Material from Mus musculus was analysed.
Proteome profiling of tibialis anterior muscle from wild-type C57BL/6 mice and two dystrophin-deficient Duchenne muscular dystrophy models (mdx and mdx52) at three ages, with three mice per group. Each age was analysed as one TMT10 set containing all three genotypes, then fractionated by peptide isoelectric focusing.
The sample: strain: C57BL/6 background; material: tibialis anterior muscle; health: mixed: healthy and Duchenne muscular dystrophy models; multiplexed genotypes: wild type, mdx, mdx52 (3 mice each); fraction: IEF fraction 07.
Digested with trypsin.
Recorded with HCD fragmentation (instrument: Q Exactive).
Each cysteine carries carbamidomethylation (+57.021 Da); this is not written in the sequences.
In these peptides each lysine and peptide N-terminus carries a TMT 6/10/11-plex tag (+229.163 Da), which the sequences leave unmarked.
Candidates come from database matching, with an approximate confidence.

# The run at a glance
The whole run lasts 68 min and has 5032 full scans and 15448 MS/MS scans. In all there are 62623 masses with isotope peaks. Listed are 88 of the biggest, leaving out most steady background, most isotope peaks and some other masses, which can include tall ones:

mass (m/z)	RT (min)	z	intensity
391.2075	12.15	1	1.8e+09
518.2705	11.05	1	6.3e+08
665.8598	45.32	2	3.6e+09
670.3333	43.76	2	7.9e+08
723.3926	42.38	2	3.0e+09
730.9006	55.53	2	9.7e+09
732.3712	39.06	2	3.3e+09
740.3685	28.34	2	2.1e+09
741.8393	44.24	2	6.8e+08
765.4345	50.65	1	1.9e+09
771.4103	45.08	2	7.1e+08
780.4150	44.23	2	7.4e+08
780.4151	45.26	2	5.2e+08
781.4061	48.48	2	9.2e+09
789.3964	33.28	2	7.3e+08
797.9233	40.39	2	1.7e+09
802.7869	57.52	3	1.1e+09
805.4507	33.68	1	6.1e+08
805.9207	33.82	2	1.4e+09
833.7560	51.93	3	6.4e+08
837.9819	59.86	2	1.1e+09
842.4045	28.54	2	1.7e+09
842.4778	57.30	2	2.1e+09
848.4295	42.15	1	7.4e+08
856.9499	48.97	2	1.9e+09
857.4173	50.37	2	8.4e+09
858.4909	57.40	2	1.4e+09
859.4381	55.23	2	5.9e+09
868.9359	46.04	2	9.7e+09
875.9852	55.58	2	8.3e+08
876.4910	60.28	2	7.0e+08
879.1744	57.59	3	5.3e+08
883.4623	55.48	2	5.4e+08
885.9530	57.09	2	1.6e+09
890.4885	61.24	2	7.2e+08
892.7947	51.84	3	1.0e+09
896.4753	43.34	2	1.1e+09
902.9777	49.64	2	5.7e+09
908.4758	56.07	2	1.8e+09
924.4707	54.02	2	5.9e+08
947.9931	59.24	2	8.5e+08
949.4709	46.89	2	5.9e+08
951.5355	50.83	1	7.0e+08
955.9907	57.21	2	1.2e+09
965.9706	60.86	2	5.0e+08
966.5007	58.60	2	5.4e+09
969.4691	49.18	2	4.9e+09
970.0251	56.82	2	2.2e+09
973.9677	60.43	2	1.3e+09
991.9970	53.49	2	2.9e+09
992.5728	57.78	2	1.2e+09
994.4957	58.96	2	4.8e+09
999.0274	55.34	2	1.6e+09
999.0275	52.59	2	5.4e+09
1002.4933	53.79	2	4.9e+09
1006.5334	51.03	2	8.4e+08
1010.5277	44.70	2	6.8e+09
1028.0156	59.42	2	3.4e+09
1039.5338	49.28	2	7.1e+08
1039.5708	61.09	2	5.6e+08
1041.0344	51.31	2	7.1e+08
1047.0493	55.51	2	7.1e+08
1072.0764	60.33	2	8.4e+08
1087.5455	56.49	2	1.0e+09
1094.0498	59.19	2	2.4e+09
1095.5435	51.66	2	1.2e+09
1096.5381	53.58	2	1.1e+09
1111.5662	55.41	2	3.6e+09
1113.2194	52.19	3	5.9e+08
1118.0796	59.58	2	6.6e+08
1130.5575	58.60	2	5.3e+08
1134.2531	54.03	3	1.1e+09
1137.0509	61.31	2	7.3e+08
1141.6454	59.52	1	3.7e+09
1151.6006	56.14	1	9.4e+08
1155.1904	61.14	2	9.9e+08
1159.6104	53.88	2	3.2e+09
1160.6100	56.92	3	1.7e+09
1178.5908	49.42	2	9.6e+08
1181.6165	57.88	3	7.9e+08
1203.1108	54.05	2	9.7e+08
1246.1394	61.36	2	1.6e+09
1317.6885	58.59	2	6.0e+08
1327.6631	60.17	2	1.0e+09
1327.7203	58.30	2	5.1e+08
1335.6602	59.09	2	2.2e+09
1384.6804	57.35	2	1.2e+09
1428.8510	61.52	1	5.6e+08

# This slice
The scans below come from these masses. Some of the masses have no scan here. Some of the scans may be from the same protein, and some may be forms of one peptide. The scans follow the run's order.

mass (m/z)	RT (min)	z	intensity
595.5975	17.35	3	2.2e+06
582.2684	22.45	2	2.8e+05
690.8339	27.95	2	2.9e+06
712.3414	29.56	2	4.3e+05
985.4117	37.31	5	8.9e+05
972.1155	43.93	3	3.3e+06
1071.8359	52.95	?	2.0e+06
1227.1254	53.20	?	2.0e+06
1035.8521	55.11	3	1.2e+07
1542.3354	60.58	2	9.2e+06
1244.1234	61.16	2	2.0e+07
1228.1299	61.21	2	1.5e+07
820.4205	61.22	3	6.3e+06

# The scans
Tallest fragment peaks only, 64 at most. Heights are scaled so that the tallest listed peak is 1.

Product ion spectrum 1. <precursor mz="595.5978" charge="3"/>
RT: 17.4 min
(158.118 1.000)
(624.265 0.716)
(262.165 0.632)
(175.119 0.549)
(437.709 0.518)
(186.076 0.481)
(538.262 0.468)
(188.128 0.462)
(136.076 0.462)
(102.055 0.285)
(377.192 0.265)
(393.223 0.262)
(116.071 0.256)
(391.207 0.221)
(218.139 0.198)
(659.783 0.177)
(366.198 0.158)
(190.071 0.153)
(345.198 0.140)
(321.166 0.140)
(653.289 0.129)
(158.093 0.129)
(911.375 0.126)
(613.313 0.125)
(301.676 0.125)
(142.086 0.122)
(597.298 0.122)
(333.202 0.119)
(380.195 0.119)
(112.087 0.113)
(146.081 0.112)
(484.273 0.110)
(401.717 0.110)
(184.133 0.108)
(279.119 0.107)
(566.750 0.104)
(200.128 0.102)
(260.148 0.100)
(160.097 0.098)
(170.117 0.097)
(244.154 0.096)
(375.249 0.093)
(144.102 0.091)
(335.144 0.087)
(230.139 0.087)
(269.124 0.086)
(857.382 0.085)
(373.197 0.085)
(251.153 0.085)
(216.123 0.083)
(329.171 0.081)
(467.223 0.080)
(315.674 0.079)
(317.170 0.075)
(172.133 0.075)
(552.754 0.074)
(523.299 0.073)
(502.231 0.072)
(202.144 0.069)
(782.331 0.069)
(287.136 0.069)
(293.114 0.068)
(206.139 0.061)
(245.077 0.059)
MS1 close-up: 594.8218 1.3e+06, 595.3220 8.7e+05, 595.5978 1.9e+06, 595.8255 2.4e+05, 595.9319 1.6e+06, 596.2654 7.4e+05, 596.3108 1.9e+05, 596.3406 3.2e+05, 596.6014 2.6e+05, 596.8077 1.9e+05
First choice: DREEDEEDAYER (almost certain)
Annotation: 175.119 y1 | 467.223 y3 | 538.262 y4 | 653.289 y5 | 782.331 y6 | 911.375 y7 | 345.198 b1 | 251.153 b2 2+ | 315.674 b3 2+ | 380.195 b4 2+ | 437.709 b5 2+ | 502.231 b6 2+ | 566.750 b7 2+ | 624.265 b8 2+ | 659.783 b9 2+ | 158.093 y1-NH3 | 287.136 y2-NH3 | 484.273 b2-NH3 | 613.313 b3-NH3 | 857.382 b5-NH3 | 102.055 imm(E) | 112.087 imm(R-NH3) | 136.076 imm(Y)

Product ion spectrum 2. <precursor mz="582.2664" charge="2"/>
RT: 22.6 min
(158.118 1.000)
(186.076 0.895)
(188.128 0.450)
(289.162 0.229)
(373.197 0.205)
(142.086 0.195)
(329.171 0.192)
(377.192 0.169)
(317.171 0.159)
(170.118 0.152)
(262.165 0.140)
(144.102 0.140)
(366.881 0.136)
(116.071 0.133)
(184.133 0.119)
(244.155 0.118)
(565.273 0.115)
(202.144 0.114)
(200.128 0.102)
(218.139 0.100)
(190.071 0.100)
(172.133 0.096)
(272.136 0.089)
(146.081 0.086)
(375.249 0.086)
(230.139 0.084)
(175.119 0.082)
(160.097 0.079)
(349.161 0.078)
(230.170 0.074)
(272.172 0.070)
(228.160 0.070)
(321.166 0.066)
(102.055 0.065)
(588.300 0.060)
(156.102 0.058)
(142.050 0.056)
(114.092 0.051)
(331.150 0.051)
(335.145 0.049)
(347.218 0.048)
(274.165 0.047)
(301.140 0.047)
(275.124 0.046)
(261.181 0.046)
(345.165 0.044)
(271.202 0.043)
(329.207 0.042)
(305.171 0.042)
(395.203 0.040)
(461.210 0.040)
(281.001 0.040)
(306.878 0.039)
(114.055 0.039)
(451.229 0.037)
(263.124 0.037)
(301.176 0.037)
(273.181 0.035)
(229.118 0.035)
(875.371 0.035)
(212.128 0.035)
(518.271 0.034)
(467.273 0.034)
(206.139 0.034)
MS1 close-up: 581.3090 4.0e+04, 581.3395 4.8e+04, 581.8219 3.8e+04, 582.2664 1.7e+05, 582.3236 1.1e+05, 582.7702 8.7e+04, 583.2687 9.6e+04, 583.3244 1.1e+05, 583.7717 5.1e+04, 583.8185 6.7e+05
First choice: GWDDGDNR (highly likely)
Annotation: 175.119 y1 | 289.162 y2 | 461.210 y4 | 588.300 b3 | 875.371 b6 | 272.136 y2-NH3 | 230.170 tag ion

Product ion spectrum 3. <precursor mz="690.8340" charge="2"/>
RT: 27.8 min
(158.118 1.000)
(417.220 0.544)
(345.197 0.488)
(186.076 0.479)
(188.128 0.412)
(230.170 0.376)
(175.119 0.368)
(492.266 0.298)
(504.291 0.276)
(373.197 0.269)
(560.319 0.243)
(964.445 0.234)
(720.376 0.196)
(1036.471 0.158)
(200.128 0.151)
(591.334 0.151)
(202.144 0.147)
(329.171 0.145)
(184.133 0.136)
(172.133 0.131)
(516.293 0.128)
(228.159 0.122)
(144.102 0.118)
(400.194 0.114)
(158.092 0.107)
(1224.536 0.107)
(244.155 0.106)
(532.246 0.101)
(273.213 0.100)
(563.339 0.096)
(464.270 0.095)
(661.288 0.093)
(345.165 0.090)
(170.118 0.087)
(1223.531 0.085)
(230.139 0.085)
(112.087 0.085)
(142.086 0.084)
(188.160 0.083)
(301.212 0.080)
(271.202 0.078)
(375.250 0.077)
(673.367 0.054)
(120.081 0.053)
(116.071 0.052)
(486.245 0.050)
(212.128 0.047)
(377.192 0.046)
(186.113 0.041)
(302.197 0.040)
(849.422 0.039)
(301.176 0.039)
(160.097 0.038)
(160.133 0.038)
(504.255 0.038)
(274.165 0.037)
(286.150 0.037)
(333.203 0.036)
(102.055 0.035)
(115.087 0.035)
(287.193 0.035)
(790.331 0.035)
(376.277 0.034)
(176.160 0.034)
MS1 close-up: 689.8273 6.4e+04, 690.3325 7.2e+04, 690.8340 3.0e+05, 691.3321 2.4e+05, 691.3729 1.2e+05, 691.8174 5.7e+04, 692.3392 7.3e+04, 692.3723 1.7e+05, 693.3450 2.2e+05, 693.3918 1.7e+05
First choice: DFVEEDNQR (almost certain)
Annotation: 175.119 y1 | 417.220 y3 | 532.246 y4 | 661.288 y5 | 790.331 y6 | 1036.471 y8 | 345.197 b1 | 492.266 b2 | 591.334 b3 | 720.376 b4 | 849.422 b5 | 964.445 b6 | 158.092 y1-NH3 | 286.150 y2-NH3 | 400.194 y3-NH3 | 464.270 a2 | 563.339 a3 | 102.055 imm(E) | 112.087 imm(R-NH3) | 120.081 imm(F) | 230.170 tag ion

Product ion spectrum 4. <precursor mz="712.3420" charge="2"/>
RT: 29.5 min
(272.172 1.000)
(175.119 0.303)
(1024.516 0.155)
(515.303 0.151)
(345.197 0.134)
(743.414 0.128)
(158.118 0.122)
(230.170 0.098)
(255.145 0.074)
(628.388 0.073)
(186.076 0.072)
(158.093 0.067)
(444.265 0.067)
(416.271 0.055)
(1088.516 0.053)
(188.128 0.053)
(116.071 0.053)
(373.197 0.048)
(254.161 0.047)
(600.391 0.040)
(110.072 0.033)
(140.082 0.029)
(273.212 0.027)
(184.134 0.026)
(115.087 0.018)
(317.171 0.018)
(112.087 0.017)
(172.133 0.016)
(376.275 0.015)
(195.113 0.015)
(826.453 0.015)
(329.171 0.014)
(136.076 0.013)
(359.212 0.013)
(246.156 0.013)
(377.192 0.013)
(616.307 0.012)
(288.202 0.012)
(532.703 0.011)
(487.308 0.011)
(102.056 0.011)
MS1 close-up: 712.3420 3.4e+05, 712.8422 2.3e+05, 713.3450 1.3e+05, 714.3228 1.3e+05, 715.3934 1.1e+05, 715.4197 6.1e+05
First choice: DVAIDM[+15.9949]M[+15.9949]DPR (almost certain)
Annotation: 175.119 y1 | 272.172 y2 | 345.197 b1 | 444.265 b2 | 515.303 b3 | 628.388 b4 | 743.414 b5 | 158.093 y1-NH3 | 254.161 y2-H2O | 255.145 y2-NH3 | 826.453 b6-CH4SO | 1088.516 b8-CH4SO | 416.271 a2 | 487.308 a3 | 600.391 a4 | 112.087 imm(R-NH3) | 230.170 tag ion

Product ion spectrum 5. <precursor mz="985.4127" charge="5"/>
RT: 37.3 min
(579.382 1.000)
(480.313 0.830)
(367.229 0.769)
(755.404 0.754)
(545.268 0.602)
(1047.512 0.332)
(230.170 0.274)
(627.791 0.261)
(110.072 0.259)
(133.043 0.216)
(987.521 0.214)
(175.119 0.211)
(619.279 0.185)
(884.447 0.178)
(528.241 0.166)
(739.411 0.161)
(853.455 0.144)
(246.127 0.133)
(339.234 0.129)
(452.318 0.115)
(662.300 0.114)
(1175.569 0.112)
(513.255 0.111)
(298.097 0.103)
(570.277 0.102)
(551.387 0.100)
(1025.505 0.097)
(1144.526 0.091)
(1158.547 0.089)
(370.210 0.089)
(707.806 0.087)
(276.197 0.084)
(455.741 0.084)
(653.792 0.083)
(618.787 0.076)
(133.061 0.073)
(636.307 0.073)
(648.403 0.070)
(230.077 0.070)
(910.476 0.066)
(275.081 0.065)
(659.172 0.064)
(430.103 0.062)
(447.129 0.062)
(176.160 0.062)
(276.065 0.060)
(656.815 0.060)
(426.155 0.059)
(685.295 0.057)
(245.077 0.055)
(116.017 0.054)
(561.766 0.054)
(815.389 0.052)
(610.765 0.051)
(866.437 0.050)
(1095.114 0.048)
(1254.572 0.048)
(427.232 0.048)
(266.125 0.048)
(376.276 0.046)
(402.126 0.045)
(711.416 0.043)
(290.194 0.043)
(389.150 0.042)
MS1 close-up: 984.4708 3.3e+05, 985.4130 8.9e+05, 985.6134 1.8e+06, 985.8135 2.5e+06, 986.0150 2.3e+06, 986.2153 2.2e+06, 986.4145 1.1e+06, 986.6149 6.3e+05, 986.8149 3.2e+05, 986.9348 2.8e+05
First choice: HLVCNGDNDCLDGSDESDCEDVRVTEDDCHQYEPIPGSER (highly likely)
Annotation: 175.119 y1 | 545.268 y5 | 755.404 y7 | 884.447 y8 | 1047.512 y9 | 1175.569 y10 | 656.815 y11 2+ | 367.229 b1 | 480.313 b2 | 579.382 b3 | 290.194 b3 2+ | 739.411 b4 | 370.210 b4 2+ | 853.455 b5 | 427.232 b5 2+ | 910.476 b6 | 455.741 b6 2+ | 1025.505 b7 | 513.255 b7 2+ | 570.277 b8 2+ | 1254.572 b9 | 627.791 b9 2+ | 707.806 b10 2+ | 528.241 y5-NH3 | 866.437 y8-H2O | 1158.547 y10-NH3 | 561.766 b8-NH3 2+ | 618.787 b9-H2O 2+ | 619.279 b9-NH3 2+ | 339.234 a1 | 452.318 a2 | 551.387 a3 | 711.416 a4 | 230.077 internal DN | 245.077 internal DE | 266.125 internal HQ | 275.081 internal CN | 276.065 internal DC | 298.097 internal CH | 389.150 internal DCL | 402.126 internal GDND | 426.155 internal CHQ | 447.129 internal CNGD | 110.072 imm(H) | 133.043 imm(C(cam)) | 230.170 tag ion

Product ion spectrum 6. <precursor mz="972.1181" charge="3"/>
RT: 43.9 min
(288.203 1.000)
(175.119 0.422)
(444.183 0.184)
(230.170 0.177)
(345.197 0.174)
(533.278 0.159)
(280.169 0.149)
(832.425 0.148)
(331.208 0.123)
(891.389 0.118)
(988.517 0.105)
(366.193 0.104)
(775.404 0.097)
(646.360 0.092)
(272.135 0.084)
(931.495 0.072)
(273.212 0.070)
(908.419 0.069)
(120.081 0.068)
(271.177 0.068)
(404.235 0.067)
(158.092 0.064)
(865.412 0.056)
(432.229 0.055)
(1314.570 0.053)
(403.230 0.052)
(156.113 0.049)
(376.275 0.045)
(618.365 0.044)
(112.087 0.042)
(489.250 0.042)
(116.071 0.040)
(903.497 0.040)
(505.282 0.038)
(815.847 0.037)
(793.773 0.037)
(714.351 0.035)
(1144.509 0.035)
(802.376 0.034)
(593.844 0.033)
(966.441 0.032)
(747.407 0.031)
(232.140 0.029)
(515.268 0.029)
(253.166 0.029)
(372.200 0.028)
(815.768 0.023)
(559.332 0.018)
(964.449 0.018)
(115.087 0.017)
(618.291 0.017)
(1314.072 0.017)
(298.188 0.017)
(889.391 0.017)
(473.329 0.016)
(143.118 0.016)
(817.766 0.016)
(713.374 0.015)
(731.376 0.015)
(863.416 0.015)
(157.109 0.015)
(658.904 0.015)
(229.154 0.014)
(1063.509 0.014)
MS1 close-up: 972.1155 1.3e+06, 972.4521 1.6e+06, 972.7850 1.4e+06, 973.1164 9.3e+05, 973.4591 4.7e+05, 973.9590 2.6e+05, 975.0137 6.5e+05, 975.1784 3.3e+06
First choice: DSTIEGVGISGEFCENSGDGDRDIR (almost certain)
Annotation: 175.119 y1 | 288.203 y2 | 403.230 y3 | 559.332 y4 | 280.169 y4 2+ | 731.376 y6 | 366.193 y6 2+ | 345.197 b1 | 432.229 b2 | 533.278 b3 | 646.360 b4 | 775.404 b5 | 832.425 b6 | 931.495 b7 | 988.517 b8 | 1314.072 b23 2+ | 157.109 y1-H2O | 158.092 y1-NH3 | 271.177 y2-NH3 | 713.374 y6-H2O | 714.351 y6-NH3 | 515.268 b3-H2O | 404.235 a2 | 505.282 a3 | 618.365 a4 | 747.407 a5 | 903.497 a7 | 966.441 precursor-NH3 3+ | 272.135 internal DR | 444.183 internal DGDR | 112.087 imm(R-NH3) | 120.081 imm(F) | 230.170 tag ion

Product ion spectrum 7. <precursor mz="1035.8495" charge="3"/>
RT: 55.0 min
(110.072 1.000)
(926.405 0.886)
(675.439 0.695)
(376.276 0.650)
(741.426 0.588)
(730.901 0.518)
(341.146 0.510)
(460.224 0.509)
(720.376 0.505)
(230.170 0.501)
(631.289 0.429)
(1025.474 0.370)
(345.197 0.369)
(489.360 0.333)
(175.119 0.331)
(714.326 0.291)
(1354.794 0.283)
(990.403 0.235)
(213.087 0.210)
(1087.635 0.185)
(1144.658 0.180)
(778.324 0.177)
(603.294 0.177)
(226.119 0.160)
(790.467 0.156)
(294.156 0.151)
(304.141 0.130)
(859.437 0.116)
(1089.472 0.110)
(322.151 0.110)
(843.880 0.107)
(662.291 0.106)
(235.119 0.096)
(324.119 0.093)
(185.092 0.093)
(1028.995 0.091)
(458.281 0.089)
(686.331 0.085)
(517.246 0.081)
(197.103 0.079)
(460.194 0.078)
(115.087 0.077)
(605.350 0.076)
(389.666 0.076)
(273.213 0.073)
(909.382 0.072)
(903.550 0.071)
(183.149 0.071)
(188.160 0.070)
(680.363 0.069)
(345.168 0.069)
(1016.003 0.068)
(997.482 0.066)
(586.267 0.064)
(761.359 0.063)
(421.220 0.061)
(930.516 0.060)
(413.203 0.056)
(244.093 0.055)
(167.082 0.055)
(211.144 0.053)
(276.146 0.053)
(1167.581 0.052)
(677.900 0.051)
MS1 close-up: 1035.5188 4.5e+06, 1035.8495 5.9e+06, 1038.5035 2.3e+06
First choice: unknown

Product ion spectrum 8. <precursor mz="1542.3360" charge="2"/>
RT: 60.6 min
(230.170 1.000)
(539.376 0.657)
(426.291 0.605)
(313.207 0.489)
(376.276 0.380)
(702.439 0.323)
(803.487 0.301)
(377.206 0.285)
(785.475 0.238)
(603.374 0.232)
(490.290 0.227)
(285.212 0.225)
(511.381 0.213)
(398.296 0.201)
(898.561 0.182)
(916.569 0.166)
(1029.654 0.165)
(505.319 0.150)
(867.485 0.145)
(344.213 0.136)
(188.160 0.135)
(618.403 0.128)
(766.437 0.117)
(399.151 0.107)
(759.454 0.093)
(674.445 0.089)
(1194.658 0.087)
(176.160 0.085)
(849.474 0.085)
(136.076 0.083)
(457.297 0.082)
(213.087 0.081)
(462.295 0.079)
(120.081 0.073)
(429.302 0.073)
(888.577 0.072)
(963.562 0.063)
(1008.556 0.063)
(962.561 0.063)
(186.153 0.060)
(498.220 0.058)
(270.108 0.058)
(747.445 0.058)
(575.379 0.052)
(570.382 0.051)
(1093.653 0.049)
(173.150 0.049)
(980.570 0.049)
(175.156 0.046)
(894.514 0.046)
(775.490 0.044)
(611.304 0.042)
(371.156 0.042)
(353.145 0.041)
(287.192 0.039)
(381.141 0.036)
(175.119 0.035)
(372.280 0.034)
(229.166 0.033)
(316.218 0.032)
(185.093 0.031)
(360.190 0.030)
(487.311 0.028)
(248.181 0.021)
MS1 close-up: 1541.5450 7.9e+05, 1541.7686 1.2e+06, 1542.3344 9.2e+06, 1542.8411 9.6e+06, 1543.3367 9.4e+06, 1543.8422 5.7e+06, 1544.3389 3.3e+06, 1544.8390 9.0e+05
First choice: M[+15.9949]LIYTILPDGEVIADSVNFEIEK (almost certain)
Annotation: 376.276 y1 | 505.319 y2 | 618.403 y3 | 747.445 y4 | 894.514 y5 | 1008.556 y6 | 1194.658 y8 | 377.206 b1 | 490.290 b2 | 603.374 b3 | 766.437 b4 | 867.485 b5 | 980.570 b6 | 1093.653 b7 | 487.311 y2-H2O | 426.291 b2-CH4SO | 539.376 b3-CH4SO | 702.439 b4-CH4SO | 803.487 b5-CH4SO | 849.474 b5-H2O | 916.569 b6-CH4SO | 962.561 b6-H2O | 1029.654 b7-CH4SO | 462.295 a2 | 575.379 a3 | 270.108 internal PDG | 399.151 internal PDGE | 498.220 internal PDGEV | 611.304 internal PDGEVI | 120.081 imm(F) | 136.076 imm(Y) | 230.170 tag ion | 963.562 b6-H2O M+1

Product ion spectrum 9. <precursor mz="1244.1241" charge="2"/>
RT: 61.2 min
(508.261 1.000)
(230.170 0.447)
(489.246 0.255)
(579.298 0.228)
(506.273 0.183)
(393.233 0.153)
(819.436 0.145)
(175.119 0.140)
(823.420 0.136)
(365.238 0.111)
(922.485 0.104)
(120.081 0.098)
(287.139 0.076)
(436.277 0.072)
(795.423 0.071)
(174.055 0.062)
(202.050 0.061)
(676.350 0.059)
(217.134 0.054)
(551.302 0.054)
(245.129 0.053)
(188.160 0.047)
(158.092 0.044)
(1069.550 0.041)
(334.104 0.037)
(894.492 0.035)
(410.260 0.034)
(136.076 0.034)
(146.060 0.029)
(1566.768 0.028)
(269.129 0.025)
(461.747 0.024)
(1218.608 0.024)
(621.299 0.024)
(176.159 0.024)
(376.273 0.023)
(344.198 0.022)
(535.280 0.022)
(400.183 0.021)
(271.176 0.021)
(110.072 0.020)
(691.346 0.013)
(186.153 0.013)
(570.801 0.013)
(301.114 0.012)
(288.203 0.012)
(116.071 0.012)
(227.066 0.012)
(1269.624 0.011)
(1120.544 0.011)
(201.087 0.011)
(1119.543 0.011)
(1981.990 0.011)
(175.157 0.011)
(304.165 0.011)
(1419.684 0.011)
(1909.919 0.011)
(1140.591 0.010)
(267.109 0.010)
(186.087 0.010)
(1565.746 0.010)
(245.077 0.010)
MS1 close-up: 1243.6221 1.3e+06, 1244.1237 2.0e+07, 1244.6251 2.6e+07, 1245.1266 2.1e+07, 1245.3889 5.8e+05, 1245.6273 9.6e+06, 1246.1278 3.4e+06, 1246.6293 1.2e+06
First choice: YDAPFVFAEVNADVVDW[+31.9898]IR (highly likely)
Annotation: 175.119 y1 | 288.203 y2 | 506.273 y3 | 621.299 y4 | 819.436 y6 | 1119.543 y9 | 1218.608 y10 | 1565.746 y13 | 393.233 b1 | 508.261 b2 | 579.298 b3 | 676.350 b4 | 823.420 b5 | 922.485 b6 | 1069.550 b7 | 1140.591 b8 | 1269.624 b9 | 1981.990 b16 | 158.092 y1-NH3 | 271.176 y2-NH3 | 489.246 y3-NH3 | 365.238 a1 | 551.302 a3 | 795.423 a5 | 894.492 a6 | 186.087 internal NA | 201.087 internal AE | 217.134 internal PF-CO | 245.129 internal PF | 301.114 internal NAD | 334.104 internal DW[+31.9898] | 344.198 internal PFV | 400.183 internal VNAD | 691.346 internal PFVFAE | 120.081 imm(F) | 136.076 imm(Y) | 230.170 tag ion | 1120.544 y9 M+1

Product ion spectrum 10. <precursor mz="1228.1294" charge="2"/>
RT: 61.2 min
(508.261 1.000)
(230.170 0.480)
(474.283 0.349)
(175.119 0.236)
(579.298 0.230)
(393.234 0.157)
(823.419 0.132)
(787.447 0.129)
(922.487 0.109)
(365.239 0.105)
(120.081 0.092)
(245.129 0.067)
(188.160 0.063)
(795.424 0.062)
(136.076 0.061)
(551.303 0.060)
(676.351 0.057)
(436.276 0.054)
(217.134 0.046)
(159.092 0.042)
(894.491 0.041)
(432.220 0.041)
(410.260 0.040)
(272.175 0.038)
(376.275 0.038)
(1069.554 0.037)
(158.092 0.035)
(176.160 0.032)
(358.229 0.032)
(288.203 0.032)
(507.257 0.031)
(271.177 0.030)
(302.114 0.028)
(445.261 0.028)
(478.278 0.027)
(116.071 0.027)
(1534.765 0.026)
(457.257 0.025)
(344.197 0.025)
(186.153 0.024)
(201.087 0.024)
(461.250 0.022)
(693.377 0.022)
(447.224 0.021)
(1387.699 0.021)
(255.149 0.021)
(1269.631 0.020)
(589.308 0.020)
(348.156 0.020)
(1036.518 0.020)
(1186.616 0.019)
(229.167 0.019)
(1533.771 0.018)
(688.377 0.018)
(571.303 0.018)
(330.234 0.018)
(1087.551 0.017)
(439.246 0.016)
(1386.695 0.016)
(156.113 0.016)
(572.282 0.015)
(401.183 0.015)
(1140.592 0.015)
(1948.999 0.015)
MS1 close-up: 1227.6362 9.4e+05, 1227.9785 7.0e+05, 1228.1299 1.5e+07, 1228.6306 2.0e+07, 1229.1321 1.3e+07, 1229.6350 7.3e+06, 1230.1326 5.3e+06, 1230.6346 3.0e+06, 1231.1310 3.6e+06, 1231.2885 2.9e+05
Relative to scan 9, this peptide measures about 31.99 Da lighter. Shared peaks include scan 9's b4, b5, b6, b7, b8, b9, y1 and y2. Shifted by that mass: that scan's y3 to 474.283, y4 to 589.308, y6 to 787.447, y9 to 1087.551, y10 to 1186.616.
First choice: YDAPFVFAEVNADVVDWIR (almost certain)
Annotation: 175.119 y1 | 288.203 y2 | 474.283 y3 | 589.308 y4 | 688.377 y5 | 787.447 y6 | 1087.551 y9 | 1186.616 y10 | 1386.695 y12 | 1533.771 y13 | 393.234 b1 | 508.261 b2 | 579.298 b3 | 676.351 b4 | 823.419 b5 | 922.487 b6 | 1069.554 b7 | 1140.592 b8 | 1269.631 b9 | 158.092 y1-NH3 | 271.177 y2-NH3 | 457.257 y3-NH3 | 571.303 y4-H2O | 572.282 y4-NH3 | 365.239 a1 | 551.303 a3 | 795.424 a5 | 894.491 a6 | 201.087 internal AE | 217.134 internal PF-CO | 245.129 internal PF | 302.114 internal DW | 344.197 internal PFV | 348.156 internal FAE | 401.183 internal VDW | 447.224 internal VFAE | 120.081 imm(F) | 136.076 imm(Y) | 159.092 imm(W) | 230.170 tag ion | 1387.699 y12 M+1 | 1534.765 y13 M+1

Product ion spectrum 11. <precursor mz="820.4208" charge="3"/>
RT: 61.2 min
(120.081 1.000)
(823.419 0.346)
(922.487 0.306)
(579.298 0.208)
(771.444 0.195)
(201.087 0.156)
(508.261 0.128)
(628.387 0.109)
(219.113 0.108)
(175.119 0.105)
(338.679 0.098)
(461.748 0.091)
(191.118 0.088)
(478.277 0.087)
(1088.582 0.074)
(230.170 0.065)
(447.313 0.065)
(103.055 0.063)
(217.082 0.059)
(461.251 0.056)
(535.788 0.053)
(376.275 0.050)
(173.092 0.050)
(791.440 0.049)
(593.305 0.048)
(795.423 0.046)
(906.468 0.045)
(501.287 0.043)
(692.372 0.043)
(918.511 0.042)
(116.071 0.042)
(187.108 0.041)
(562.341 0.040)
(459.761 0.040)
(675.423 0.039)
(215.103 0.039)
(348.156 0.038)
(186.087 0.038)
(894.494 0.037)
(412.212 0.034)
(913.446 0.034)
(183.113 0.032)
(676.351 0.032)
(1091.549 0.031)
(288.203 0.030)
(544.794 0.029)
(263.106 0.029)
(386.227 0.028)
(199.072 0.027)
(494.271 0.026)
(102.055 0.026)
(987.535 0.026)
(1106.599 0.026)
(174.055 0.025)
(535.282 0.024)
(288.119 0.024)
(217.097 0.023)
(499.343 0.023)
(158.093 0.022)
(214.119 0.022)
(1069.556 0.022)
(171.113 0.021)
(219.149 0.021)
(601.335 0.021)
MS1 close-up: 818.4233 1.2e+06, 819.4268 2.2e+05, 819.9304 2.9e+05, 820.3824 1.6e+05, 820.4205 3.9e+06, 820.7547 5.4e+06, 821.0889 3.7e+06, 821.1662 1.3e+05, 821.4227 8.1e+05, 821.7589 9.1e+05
Compared with scan 10, the neutral mass is about 4.00 Da heavier. The peaks in common include scan 10's b2, b3, b4, b5, b6, b7, y1 and y2. Shifted by that mass: that scan's y3 to 478.277, y4 to 593.305, y5 to 692.372, y6 to 791.440, y9 to 1091.549.
First choice: YDAPFVFAEVNADVVDW[+3.9949]IR (highly likely)
Annotation: 175.119 y1 | 288.203 y2 | 478.277 y3 | 593.305 y4 | 692.372 y5 | 791.440 y6 | 906.468 y7 | 1091.549 y9 | 508.261 b2 | 579.298 b3 | 676.351 b4 | 823.419 b5 | 922.487 b6 | 1069.556 b7 | 158.093 y1-NH3 | 461.251 y3-NH3 | 795.423 a5 | 894.494 a6 | 173.092 internal AE-CO | 186.087 internal NA | 187.108 internal DV-CO | 191.118 internal FA-CO | 201.087 internal AE | 214.119 internal VN | 215.103 internal DV | 219.113 internal FA | 348.156 internal FAE | 102.055 imm(E) | 120.081 imm(F) | 230.170 tag ion

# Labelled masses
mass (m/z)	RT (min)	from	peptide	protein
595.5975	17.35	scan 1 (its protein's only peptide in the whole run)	DREEDEEDAYER	Rbm25 (rests on one peptide)
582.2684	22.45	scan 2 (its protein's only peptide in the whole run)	GWDDGDNR	Tex264 (rests on one peptide)
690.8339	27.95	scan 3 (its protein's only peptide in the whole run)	DFVEEDNQR	Usp25 (rests on one peptide)
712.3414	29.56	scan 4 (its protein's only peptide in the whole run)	DVAIDM[+15.9949]M[+15.9949]DPR	Stx5 (rests on one peptide)
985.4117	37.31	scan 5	HLVCNGDNDCLDGSDESDCEDVRVTEDDCHQYEPIPGSER	C8a
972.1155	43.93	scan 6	DSTIEGVGISGEFCENSGDGDRDIR	C8a
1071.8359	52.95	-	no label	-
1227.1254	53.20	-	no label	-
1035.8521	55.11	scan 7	no label	-
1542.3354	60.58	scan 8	M[+15.9949]LIYTILPDGEVIADSVNFEIEK	Mug1 (or a close relative)
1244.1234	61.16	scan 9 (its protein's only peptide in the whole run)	YDAPFVFAEVNADVVDW[+31.9898]IR	Tgm2 (rests on one peptide)
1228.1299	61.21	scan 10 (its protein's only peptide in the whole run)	YDAPFVFAEVNADVVDWIR	Tgm2 (rests on one peptide)
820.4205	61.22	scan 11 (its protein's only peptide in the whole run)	YDAPFVFAEVNADVVDW[+3.9949]IR	Tgm2 (rests on one peptide)

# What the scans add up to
- Scans 5 and 6: 2 peptides of Complement component C8 alpha chain (C8a, Q8K182). These scans cover residues 112-151 and 386-410 of its 587 residues.